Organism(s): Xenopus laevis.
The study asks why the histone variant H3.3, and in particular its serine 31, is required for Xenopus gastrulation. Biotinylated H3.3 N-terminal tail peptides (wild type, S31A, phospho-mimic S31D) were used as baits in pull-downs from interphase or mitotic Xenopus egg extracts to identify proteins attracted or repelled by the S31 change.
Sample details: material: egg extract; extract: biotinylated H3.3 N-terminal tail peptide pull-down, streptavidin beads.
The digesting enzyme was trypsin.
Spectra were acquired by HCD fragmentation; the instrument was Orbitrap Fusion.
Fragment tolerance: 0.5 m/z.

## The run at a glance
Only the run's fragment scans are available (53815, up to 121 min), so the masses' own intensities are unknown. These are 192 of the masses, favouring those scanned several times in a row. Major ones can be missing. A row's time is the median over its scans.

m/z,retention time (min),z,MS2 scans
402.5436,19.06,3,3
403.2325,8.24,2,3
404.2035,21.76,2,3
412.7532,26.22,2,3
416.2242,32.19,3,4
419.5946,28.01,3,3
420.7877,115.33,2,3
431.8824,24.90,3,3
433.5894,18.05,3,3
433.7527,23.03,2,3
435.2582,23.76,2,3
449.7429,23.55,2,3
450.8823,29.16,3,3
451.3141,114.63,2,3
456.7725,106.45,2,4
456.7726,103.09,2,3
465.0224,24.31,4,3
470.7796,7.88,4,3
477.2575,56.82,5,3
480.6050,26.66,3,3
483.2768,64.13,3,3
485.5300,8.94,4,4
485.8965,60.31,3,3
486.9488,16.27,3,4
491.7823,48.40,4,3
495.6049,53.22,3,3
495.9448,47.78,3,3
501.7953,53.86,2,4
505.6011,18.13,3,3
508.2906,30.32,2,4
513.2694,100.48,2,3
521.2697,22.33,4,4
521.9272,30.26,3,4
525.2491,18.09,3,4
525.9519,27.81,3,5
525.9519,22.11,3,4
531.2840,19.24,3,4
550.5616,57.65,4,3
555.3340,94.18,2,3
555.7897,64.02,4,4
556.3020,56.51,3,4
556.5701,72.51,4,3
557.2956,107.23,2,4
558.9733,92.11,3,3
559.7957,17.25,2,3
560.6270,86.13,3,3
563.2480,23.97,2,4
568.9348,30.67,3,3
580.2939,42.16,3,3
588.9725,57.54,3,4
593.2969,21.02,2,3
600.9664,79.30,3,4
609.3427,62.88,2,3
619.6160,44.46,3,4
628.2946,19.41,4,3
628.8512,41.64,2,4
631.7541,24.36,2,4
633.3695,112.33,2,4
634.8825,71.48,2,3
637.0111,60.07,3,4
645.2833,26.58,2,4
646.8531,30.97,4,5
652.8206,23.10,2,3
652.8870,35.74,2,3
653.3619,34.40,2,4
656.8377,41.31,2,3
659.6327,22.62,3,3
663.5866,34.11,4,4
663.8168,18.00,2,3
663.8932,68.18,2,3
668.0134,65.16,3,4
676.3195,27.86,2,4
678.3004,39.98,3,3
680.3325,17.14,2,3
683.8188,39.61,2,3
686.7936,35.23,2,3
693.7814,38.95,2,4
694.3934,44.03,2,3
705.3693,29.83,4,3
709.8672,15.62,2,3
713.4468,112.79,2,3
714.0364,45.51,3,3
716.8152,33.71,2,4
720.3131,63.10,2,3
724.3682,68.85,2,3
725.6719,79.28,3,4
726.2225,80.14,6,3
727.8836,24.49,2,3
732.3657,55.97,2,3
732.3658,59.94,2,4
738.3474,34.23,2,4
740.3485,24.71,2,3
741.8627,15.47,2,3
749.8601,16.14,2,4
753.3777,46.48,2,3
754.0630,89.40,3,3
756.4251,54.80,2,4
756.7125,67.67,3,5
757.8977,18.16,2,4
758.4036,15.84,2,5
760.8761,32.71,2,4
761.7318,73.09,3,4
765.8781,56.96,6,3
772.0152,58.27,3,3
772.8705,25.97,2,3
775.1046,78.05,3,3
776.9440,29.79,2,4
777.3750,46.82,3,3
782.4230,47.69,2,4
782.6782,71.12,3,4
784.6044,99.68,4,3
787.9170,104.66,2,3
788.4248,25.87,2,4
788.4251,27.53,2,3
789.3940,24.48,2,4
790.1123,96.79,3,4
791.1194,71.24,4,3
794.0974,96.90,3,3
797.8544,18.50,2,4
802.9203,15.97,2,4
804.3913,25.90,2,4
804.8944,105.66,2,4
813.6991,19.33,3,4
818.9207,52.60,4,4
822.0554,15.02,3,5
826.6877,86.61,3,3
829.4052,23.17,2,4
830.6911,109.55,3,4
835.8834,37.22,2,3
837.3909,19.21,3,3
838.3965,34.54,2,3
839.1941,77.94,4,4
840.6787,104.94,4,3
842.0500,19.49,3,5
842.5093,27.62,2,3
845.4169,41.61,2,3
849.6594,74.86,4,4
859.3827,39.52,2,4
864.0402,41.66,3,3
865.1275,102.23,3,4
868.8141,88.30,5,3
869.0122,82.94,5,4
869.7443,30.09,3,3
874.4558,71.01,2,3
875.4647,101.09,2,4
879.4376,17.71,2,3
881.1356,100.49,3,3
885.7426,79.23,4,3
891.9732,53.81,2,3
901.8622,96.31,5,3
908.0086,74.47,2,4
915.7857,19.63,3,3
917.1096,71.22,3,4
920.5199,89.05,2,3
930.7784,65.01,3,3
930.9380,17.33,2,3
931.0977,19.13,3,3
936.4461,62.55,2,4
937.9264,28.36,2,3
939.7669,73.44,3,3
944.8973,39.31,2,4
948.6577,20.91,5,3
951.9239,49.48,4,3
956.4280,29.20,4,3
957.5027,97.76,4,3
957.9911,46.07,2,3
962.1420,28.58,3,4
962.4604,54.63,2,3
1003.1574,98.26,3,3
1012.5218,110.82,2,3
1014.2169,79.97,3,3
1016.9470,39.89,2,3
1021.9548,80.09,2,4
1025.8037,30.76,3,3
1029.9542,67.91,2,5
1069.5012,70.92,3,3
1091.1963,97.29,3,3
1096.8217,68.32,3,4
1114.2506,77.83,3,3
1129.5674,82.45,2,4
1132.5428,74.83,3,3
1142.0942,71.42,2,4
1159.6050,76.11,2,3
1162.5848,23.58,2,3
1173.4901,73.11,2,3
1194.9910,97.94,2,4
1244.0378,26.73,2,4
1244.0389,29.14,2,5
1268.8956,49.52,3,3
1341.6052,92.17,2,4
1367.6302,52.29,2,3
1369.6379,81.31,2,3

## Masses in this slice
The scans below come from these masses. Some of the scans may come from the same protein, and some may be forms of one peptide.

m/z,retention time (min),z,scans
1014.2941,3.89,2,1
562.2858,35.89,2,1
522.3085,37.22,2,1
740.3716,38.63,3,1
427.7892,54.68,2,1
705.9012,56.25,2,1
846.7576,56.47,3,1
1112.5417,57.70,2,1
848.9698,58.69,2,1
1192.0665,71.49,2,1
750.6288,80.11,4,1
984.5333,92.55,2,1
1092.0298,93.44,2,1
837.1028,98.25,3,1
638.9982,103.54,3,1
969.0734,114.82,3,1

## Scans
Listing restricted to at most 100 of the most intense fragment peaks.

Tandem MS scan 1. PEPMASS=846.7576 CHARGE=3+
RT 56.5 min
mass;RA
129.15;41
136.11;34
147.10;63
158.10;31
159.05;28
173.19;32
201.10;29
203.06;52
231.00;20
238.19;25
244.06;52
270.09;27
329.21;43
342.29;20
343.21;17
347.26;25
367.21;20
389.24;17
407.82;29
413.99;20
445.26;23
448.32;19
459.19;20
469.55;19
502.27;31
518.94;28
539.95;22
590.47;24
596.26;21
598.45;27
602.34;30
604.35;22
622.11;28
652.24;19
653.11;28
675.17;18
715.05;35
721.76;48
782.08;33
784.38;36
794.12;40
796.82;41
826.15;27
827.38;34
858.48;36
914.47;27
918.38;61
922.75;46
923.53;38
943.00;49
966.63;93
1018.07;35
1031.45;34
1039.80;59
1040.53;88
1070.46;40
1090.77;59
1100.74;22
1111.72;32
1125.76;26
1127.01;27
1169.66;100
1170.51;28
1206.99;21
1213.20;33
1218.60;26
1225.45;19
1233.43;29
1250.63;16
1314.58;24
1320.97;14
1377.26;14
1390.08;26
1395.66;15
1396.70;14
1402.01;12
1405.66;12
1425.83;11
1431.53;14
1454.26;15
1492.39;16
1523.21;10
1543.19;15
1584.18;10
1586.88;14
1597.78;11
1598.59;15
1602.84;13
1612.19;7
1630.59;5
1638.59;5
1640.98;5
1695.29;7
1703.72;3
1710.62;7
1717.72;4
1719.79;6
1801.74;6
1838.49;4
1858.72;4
Fragment ions: y_1-H2O = 129.15; y_1 = 147.10; a_2 = 173.19; b_2 = 201.10; b_3-H2O = 270.09; y_3 = 347.26; y_6 = 602.34; b_12-H2O²⁺ = 604.35; y_16²⁺ = 794.12; y_8 = 827.38; y_17²⁺ = 858.48; y_9 = 914.47; y_18²⁺ = 922.75; y_19²⁺ = 966.63; b_21²⁺ or y_20²⁺ = 1039.80; y_11 = 1070.46; y_21²⁺ = 1090.77; y_23²⁺ = 1169.66; y_24²⁺ = 1213.20; b_12 = 1225.45; y_16 = 1586.88
Putative peptide: LSSATFSEETDGDKGVSPQAALSLK (confident)

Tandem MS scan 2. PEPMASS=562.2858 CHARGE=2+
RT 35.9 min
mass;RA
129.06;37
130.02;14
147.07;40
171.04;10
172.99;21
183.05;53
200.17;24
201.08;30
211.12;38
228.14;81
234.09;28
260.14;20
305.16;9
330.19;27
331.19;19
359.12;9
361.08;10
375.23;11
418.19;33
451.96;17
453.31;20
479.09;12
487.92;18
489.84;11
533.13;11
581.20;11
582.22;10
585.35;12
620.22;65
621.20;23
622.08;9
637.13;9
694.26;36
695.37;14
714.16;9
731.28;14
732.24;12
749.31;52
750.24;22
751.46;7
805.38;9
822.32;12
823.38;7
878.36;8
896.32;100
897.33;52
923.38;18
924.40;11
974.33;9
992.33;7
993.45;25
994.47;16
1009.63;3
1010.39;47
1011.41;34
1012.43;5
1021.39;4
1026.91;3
Fragment ions: y_1-H2O = 129.06; y_1 = 147.07; a_2 = 200.17; b_2-NH3 = 211.12; b_2 = 228.14; y_2 = 260.14; y_3 = 331.19; b_3 or y_7²⁺ = 375.23; y_4 = 418.19; y_5 = 533.13; y_6 = 620.22; y_6 M+1 = 621.20; y_7-H2O = 731.28; y_7 = 749.31; y_7 M+1 = 750.24; y_8-H2O = 878.36; y_8 = 896.32; y_8 M+1 = 897.33; y_9-H2O = 992.33; y_9 = 1010.39; y_9 M+1 = 1011.41
Putative peptide: LNFESDSALK (confident)

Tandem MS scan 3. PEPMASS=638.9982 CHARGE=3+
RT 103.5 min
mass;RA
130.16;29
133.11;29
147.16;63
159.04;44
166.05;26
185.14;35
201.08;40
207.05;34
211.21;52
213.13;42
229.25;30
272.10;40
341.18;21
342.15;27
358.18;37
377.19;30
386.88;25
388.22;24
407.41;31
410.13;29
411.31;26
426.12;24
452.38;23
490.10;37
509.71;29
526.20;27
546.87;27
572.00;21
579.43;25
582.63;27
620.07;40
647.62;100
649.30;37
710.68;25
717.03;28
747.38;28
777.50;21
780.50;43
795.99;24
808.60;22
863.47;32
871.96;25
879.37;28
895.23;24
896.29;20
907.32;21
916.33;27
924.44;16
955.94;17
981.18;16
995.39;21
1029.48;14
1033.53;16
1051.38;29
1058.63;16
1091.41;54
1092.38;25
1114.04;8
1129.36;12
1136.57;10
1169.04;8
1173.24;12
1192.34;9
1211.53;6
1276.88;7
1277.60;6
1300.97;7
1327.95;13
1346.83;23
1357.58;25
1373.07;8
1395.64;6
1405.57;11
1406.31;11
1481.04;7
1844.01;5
Fragment ions: y_1-NH3 = 130.16; y_1 = 147.16; imm(W) = 159.04; a_2 = 272.10; y_3 = 407.41; b_8-H2O²⁺ = 452.38; b_9-H2O²⁺ = 509.71; y_5 = 649.30; y_6 = 780.50; y_14²⁺ = 808.60; y_7 = 879.37; y_9 = 1091.41; y_9 M+1 = 1092.38; y_11 = 1276.88; y_12 = 1405.57
Putative peptide: WLPLEANPDVMNQFLK (confident)

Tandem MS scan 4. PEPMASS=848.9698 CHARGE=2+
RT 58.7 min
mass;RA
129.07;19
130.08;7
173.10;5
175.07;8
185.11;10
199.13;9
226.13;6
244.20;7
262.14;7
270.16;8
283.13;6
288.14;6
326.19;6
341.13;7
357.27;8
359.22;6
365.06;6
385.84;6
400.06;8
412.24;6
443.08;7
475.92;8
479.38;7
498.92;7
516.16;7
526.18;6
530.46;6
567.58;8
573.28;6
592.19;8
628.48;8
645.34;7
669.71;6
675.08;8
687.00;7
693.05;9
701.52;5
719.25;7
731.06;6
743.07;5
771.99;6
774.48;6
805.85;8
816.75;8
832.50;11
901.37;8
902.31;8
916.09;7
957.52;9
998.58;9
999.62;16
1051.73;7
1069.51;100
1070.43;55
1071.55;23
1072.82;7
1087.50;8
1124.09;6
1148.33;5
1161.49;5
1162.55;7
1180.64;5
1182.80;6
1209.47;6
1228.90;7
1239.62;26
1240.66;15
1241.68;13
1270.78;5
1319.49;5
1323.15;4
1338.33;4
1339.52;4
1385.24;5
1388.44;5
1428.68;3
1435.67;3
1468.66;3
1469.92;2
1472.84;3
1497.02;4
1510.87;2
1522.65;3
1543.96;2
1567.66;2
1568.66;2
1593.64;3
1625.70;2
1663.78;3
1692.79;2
Fragment ions: a_2 = 173.10; y_1 = 175.07; y_2 = 262.14; b_3-H2O = 270.16; b_3 = 288.14; b_4-H2O = 341.13; y_3-H2O = 357.27; b_4 = 359.22; b_7 = 628.48; y_8 = 901.37; y_10 = 1069.51; y_10 M+1 = 1070.43; a_13 = 1180.64; y_12 = 1239.62; y_12 M+1 = 1240.66; b_15 = 1435.67; b_16 = 1522.65
Putative peptide: LSSAVGLPAQVANNISR (confident)

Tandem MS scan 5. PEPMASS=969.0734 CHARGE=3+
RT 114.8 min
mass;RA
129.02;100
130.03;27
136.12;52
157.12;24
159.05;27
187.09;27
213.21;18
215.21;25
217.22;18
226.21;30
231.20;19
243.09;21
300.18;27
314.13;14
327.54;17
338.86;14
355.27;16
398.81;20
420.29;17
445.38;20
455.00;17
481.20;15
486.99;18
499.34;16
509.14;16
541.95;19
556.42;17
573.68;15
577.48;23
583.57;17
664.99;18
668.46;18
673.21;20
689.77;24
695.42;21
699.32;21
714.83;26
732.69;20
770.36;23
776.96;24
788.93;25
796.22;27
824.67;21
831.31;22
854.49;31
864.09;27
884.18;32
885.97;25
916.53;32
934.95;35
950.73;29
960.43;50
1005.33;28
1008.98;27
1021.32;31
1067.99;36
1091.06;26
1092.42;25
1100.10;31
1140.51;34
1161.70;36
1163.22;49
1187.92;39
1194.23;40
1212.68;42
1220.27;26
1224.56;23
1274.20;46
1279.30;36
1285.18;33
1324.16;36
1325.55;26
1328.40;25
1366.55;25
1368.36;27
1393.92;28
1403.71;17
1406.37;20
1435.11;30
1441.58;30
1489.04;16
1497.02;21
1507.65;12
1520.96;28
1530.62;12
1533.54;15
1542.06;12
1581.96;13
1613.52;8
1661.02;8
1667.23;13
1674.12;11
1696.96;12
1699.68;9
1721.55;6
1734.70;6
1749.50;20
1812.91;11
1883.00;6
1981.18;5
Fragment ions: no assignments
Putative peptide: not identified

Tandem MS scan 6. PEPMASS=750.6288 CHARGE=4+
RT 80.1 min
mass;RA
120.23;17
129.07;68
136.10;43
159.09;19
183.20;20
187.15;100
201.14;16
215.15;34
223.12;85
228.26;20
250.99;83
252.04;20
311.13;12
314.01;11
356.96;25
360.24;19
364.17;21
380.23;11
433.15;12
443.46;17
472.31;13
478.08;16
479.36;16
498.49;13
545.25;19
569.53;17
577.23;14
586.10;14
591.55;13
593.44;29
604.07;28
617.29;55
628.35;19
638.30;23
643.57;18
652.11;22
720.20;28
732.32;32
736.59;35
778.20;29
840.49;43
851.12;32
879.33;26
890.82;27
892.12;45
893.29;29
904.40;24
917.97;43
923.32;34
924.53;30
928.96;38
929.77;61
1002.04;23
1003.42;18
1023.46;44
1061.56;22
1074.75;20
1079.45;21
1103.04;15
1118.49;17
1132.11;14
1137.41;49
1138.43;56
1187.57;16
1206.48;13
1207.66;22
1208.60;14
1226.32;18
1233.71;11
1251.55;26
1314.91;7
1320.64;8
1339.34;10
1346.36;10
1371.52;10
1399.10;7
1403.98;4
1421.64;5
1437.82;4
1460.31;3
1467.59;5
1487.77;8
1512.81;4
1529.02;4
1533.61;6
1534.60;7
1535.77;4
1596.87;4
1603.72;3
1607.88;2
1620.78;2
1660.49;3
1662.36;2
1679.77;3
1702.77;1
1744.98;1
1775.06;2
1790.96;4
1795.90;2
Fragment ions: imm(F) = 120.23; a_2 = 187.15; b_2 = 215.15; y_3 = 360.24; a_4 = 433.15; y_6 or b_5 = 617.29; y_7 = 732.32; y_15²⁺ or b_15²⁺ = 840.49; y_8 = 879.33; y_16²⁺ = 890.82; b_9 = 1003.42; y_10 = 1079.45; b_10 = 1118.49; y_11 = 1207.66; y_11 M+1 = 1208.60; y_13 = 1421.64
Putative peptide: TLFVRGLSEDTTEETLKEAFDGSINAR (confident)

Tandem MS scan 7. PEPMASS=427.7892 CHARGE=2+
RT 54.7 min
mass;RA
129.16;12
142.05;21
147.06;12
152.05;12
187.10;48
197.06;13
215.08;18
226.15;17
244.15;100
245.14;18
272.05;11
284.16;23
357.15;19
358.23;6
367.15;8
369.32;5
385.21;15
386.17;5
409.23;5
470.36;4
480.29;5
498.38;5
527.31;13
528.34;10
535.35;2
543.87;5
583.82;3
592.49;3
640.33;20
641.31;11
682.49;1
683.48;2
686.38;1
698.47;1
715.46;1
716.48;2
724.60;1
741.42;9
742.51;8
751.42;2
Fragment ions: y_1 = 147.06; a_2 = 187.10; b_2-H2O = 197.06; b_2 = 215.08; y_2-H2O = 226.15; y_2 = 244.15; y_3 = 357.15; y_3 M+1 = 358.23; b_4-H2O = 367.15; b_4 = 385.21; b_4 M+1 = 386.17; b_5-H2O = 480.29; b_5 = 498.38; y_5 = 527.31; y_6 = 640.33; y_6 M+1 = 641.31; y_7 = 741.42
Putative peptide: LTLGIIPK (confident)

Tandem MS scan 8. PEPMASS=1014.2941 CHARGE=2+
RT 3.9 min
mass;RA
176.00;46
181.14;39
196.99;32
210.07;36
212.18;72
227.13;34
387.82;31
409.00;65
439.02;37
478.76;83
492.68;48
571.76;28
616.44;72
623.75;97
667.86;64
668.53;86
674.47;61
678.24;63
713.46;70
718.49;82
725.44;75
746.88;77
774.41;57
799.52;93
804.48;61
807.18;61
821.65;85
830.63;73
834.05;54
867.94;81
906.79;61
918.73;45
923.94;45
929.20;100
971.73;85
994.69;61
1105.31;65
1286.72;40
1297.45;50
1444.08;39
Fragment ions: no assignments
Putative peptide: none found

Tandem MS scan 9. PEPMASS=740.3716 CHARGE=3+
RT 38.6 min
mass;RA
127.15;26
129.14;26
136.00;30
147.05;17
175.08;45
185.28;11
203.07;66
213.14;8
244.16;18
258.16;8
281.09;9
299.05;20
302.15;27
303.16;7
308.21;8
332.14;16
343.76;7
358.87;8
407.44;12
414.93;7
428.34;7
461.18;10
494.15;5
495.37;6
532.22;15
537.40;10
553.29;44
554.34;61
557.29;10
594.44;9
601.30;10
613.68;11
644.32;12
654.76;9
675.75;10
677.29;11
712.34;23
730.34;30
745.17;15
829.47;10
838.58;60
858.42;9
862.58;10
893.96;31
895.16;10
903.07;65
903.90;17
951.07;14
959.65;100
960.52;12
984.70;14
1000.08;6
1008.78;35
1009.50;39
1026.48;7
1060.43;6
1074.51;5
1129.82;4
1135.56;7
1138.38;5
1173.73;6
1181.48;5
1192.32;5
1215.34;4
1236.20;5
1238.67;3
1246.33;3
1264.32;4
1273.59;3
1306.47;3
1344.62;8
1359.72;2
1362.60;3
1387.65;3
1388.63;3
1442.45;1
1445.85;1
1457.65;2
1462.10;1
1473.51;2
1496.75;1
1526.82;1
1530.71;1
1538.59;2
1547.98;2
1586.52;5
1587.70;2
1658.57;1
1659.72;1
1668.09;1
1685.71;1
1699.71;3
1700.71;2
Fragment ions: y_1-H2O or y_2-H2O²⁺ = 129.14; y_1 = 147.05; a_2 = 175.08; b_2 = 203.07; b_3 = 302.15; y_3 = 332.14; y_4 = 461.18; y_5 = 532.22; y_14²⁺ = 730.34; y_16-H2O²⁺ = 829.47; y_16²⁺ = 838.58; y_8 = 858.42; y_17-H2O²⁺ = 893.96; y_17²⁺ = 903.07; y_18²⁺ = 959.65; y_19-H2O²⁺ = 1000.08; y_19²⁺ = 1009.50; b_12-NH3 = 1273.59; b_13-NH3 = 1344.62; b_14-NH3 = 1457.65
Putative peptide: AMVLESEGTRESAINVAEGQK (confident)

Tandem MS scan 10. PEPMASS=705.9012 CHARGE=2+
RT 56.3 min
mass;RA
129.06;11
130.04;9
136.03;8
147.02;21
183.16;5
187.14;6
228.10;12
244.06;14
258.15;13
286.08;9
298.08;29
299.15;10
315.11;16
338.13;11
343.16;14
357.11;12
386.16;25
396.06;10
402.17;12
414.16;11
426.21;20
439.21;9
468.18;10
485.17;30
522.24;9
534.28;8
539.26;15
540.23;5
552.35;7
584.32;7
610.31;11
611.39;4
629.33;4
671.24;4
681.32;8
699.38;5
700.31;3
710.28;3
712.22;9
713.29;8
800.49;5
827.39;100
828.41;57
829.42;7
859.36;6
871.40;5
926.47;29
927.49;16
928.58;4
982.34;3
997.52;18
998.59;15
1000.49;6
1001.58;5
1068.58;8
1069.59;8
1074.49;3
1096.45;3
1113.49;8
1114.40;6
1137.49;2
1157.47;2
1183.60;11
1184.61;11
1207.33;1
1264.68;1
Fragment ions: b_2 or y_1-H2O = 129.06; y_1 = 147.02; b_3 = 228.10; a_4 = 315.11; b_4 = 343.16; a_5 = 386.16; b_5-H2O = 396.06; y_4 = 402.17; b_5 = 414.16; b_6-NH3 = 468.18; b_6 = 485.17; b_7 = 584.32; y_6 = 629.33; b_8 = 681.32; y_8 = 827.39; y_8 M+1 = 828.41; y_9 = 926.47; y_9 M+1 = 927.49; y_10 = 997.52; y_11 = 1068.58; y_12 = 1183.60
Putative peptide: GAVDAAVPTNIIAAK (confident)

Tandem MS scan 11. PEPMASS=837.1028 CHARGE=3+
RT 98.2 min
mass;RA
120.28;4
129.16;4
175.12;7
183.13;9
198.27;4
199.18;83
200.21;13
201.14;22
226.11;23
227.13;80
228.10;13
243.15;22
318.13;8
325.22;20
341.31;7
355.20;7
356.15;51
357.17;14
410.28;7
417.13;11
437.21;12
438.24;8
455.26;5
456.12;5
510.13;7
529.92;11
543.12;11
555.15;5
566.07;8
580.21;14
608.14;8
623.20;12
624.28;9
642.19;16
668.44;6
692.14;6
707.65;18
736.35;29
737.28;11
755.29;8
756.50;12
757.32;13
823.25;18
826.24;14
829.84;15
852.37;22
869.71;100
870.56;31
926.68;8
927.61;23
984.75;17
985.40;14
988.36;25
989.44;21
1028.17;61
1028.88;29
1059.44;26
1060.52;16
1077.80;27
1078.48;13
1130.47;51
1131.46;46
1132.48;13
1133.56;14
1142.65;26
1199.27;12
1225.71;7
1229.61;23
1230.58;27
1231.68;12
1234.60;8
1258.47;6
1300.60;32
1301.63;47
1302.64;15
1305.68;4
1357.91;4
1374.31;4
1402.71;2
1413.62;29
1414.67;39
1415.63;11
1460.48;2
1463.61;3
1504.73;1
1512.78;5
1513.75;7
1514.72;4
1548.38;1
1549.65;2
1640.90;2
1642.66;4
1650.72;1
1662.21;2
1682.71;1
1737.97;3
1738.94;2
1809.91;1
Fragment ions: y_1 = 175.12; a_2 = 199.18; b_2 = 227.13; b_3 = 356.15; b_3 M+1 = 357.17; y_3 = 437.21; b_4 = 455.26; y_10²⁺ or y_4 = 566.07; y_16³⁺ = 580.21; y_5 = 623.20; y_13²⁺ = 707.65; y_6 = 736.35; y_6 M+1 = 737.28; y_14²⁺ = 757.32; b_16²⁺ = 829.84; y_16²⁺ = 869.71; y_18²⁺ = 984.75; y_8 = 988.36; y_19²⁺ = 1028.17; y_9 = 1059.44; y_9 M+1 = 1060.52; y_20²⁺ = 1077.80; b_10-H2O = 1078.48; y_10 = 1130.47; y_10 M+1 = 1131.46; y_11 = 1229.61; y_12 = 1300.60; y_13 = 1413.62; b_15-NH3 = 1504.73; y_14 = 1512.78; y_16 = 1737.97; y_16 M+1 = 1738.94
Putative peptide: LLEVSDDPQVLAVAAHDIGEYVR (confident)

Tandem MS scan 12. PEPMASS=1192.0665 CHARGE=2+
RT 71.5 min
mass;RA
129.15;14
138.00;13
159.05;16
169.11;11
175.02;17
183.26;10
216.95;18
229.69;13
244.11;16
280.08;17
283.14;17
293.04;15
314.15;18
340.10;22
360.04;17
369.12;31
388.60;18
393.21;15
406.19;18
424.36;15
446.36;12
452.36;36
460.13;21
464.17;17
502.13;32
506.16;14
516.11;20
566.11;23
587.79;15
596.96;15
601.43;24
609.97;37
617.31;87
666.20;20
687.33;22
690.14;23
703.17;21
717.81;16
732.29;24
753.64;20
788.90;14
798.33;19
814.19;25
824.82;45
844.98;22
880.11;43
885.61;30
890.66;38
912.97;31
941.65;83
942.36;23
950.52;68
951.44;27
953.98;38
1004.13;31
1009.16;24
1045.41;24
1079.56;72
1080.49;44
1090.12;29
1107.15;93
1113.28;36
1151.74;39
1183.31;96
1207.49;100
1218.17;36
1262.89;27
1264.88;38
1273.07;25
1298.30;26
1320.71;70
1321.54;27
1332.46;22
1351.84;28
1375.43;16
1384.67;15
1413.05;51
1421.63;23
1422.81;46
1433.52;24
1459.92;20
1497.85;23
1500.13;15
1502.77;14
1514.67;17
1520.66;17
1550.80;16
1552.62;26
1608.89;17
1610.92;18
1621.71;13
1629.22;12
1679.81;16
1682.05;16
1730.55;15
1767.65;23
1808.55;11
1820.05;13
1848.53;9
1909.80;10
Relative to scan 6, this peptide measures about 616.37 Da lighter. Recurring here: scan 6's y_3, y_7, y_10, y_11 and y_13. Moved by the same mass: scan 6's b_10 to 502.13 (b_5 here).
Fragment ions: y_1 = 175.02; y_3 = 360.04; b_4-H2O = 369.12; b_5 = 502.13; y_6 = 617.31; y_7 = 732.29; y_17²⁺ = 941.65; y_9 = 950.52; y_9 M+1 = 951.44; b_10-H2O = 1045.41; y_10 = 1079.56; y_10 M+1 = 1080.49; y_20²⁺ = 1107.15; precursor-H2O²⁺ = 1183.31; y_11 = 1207.49; y_12 = 1320.71; y_12 M+1 = 1321.54; y_13 = 1421.63; b_13 = 1433.52; y_14 = 1550.80; y_15 = 1679.81
Putative peptide: GLSEDTTEETLKEAFDGSINAR (confident)

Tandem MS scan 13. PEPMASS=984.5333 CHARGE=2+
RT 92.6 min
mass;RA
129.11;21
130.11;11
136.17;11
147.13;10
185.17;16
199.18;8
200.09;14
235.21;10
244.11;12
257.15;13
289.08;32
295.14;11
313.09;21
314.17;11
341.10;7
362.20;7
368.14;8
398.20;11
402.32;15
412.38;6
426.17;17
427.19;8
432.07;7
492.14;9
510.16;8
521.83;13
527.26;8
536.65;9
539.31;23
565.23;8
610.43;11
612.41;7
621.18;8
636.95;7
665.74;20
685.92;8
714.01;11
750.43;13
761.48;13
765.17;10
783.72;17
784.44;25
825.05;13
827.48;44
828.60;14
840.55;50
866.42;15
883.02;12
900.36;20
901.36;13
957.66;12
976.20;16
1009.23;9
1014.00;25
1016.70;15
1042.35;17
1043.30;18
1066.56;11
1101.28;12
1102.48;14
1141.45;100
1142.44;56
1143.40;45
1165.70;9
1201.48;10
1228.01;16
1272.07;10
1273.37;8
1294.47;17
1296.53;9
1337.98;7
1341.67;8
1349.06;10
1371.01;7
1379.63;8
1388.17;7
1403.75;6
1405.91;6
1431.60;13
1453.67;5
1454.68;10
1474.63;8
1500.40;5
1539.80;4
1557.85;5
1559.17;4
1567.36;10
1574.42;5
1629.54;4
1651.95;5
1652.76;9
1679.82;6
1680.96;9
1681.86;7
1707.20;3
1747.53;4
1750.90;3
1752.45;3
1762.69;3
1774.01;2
Relative to scan 10, the neutral mass is about 557.26 Da heavier. The peaks in common include scan 10's y_1, y_4 and y_8. Shifted by that mass: that scan's b_4 to 900.36 (b_8 here), b_6 to 1042.35 (b_10 here), b_7 to 1141.45 (b_11 here).
Fragment ions: y_1-H2O = 129.11; y_1 = 147.13; y_2-H2O = 200.09; b_2 or y_3 = 289.08; y_4 = 402.32; b_10²⁺ = 521.83; y_6-NH3 = 612.41; y_8 = 827.48; y_8 M+1 = 828.60; y_17²⁺ or b_16²⁺ = 840.55; b_8 = 900.36; b_8 M+1 = 901.36; b_10 = 1042.35; b_11 = 1141.45; b_11 M+1 = 1142.44; y_12-H2O = 1165.70; b_14 = 1453.67; a_16 = 1651.95; b_17 = 1750.90
Putative peptide: [Acetyl]-MDIRGAVDAAVPTNIIAAK (confident)

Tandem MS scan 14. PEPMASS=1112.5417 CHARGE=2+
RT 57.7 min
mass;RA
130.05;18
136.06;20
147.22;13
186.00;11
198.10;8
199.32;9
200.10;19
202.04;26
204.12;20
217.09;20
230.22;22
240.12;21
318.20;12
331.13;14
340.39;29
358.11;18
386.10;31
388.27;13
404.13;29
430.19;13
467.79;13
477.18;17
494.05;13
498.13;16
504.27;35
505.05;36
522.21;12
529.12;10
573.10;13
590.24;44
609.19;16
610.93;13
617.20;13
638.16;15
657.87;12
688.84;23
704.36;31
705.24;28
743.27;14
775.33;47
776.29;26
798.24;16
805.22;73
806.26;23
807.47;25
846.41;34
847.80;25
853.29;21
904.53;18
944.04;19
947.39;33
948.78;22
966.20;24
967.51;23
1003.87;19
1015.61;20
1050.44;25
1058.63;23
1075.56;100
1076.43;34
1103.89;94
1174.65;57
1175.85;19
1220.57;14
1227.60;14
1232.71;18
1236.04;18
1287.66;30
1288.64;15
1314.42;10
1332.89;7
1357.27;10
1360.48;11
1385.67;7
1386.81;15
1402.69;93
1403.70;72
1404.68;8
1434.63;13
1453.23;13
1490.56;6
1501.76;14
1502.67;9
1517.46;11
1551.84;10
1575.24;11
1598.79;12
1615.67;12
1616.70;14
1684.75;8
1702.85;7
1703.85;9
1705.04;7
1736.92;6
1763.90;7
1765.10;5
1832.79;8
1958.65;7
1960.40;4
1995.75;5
Fragment ions: y_1-NH3 = 130.05; imm(Y) = 136.06; y_1 = 147.22; a_2 = 202.04; b_2 = 230.22; y_3 = 404.13; b_4-H2O = 504.27; b_4 = 522.21; y_5 = 590.24; b_5 = 609.19; y_6 = 704.36; y_7 = 775.33; y_7 M+1 = 776.29; b_7-NH3 = 805.22; b_7-NH3 M+1 = 806.26; y_8 = 846.41; y_9 = 947.39; b_9 = 1050.44; y_10 = 1075.56; y_10 M+1 = 1076.43; precursor-H2O²⁺ = 1103.89; y_11 = 1174.65; y_11 M+1 = 1175.85; y_12 = 1287.66; y_12 M+1 = 1288.64; y_13-NH3 = 1385.67; y_13 = 1402.69; y_13 M+1 = 1403.70; y_14 = 1501.76; y_15-NH3 = 1598.79; y_15 = 1615.67; b_15-H2O = 1616.70; y_16-H2O = 1684.75; y_16 = 1702.85; b_16-H2O = 1703.85; b_16-H2O M+1 = 1705.04
Putative peptide: QTYESNVDLVQTAANSVQEK (confident)

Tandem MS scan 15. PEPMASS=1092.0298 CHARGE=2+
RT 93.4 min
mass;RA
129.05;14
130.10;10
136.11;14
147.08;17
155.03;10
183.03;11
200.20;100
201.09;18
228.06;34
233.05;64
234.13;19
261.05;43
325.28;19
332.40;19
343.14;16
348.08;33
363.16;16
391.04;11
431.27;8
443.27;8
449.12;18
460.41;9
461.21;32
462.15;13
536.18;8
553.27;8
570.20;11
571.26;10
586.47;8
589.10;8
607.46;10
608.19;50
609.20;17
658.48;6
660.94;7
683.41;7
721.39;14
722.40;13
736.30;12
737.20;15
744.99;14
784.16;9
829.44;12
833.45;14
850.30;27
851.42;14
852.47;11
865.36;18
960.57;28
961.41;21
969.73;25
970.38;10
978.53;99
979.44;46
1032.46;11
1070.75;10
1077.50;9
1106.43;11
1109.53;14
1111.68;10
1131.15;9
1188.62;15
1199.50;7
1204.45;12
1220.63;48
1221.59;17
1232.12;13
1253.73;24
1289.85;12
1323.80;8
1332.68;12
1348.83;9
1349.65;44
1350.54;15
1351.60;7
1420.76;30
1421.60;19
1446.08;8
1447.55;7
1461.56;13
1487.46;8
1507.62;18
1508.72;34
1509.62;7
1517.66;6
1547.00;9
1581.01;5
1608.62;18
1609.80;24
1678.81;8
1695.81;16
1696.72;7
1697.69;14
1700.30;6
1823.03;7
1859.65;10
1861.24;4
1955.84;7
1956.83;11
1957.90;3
Fragment ions: y_1-H2O = 129.05; imm(Y) = 136.11; y_1 = 147.08; a_2 = 200.20; b_2 = 228.06; b_3 = 325.28; y_3 = 332.40; y_4-H2O = 443.27; y_4 = 461.21; y_4 M+1 = 462.15; y_5 = 608.19; y_5 M+1 = 609.20; b_6-H2O = 658.48; y_6 = 721.39; y_7-NH3 = 833.45; y_7 = 850.30; y_7 M+1 = 851.42; y_8 = 978.53; y_8 M+1 = 979.44; b_11-NH3 = 1188.62; y_10 = 1220.63; y_10 M+1 = 1221.59; y_11-NH3 = 1332.68; y_11 = 1349.65; y_11 M+1 = 1350.54; y_12 = 1420.76; y_12 M+1 = 1421.60; y_13 = 1507.62; y_14 = 1608.62; y_15-NH3 = 1678.81; y_15 = 1695.81; y_15 M+1 = 1696.72; y_17 = 1955.84
Putative peptide: NIPYSTSAEELQEIFENAK (confident)

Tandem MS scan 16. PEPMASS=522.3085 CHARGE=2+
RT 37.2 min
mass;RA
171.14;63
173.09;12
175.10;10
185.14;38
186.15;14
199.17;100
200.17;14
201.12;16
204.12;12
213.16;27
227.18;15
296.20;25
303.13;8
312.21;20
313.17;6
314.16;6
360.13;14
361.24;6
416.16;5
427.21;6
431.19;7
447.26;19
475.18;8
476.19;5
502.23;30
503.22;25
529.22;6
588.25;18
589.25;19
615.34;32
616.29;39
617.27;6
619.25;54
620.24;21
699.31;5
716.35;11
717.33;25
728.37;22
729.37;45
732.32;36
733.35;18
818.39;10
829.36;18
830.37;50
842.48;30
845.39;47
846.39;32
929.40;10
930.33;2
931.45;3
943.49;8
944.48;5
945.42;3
Fragment ions: a_2 = 171.14; b_2 = 199.17; y_2 = 204.12; y_3 = 303.13; b_3 = 312.21; y_4 = 360.13; y_5 = 447.26; y_7 = 619.25; y_7 M+1 = 620.24; y_8 = 732.32; y_8 M+1 = 733.35; y_9 = 845.39; y_9 M+1 = 846.39
Putative peptide: VVLIGDSGVGK (confident)

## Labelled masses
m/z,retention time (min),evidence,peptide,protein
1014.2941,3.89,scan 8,unlabelled,-
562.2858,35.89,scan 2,LNFESDSALK,uchl3.L
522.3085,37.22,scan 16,VVLIGDSGVGK,rab11b.L
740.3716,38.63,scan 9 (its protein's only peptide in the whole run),AMVLESEGTRESAINVAEGQK,"Stomatin-like protein 2, mitochondrial (A0A974E2V6) (rests on one peptide)"
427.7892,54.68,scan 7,LTLGIIPK,denr.S
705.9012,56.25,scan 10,GAVDAAVPTNIIAAK,atp6v1h.L
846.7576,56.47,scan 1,LSSATFSEETDGDKGVSPQAALSLK,SWIM-type domain-containing protein (A0A974CGI5)
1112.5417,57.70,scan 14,QTYESNVDLVQTAANSVQEK,Nogo
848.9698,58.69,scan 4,LSSAVGLPAQVANNISR,SWIM-type domain-containing protein (A0A974CGI5)
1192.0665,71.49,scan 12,GLSEDTTEETLKEAFDGSINAR,ncl.S
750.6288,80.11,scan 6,TLFVRGLSEDTTEETLKEAFDGSINAR,ncl.S
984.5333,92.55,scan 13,[Acetyl]-MDIRGAVDAAVPTNIIAAK,atp6v1h.L
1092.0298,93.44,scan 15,NIPYSTSAEELQEIFENAK,ncl.S
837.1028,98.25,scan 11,LLEVSDDPQVLAVAAHDIGEYVR,atp6v1h.L
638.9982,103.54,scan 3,WLPLEANPDVMNQFLK,uchl3.L
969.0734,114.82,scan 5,unlabelled,-

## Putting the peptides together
- Scans 1 and 4: 2 peptides of SWIM-type domain-containing protein (XELAEV_18035874mg, A0A974CGI5). These scans cover residues 820-844 and 926-942 of its 3144 residues.
- Scans 2 and 3: 2 peptides of Ubiquitin carboxyl-terminal hydrolase (uchl3.L, Q5XHE2). These scans cover residues 6-21 and 111-120 of its 230 residues.
- Scans 6, 12 and 15: 3 peptides of Nucleolin (ncl.S, Q06459). These scans cover residues 382-400 and 555-581 of its 705 residues.
- Scans 10, 11 and 13: 3 peptides of V-type proton ATPase subunit H (atp6v1h.L, Q5BIX5). These scans cover residues 1-19 and 393-415 of its 479 residues.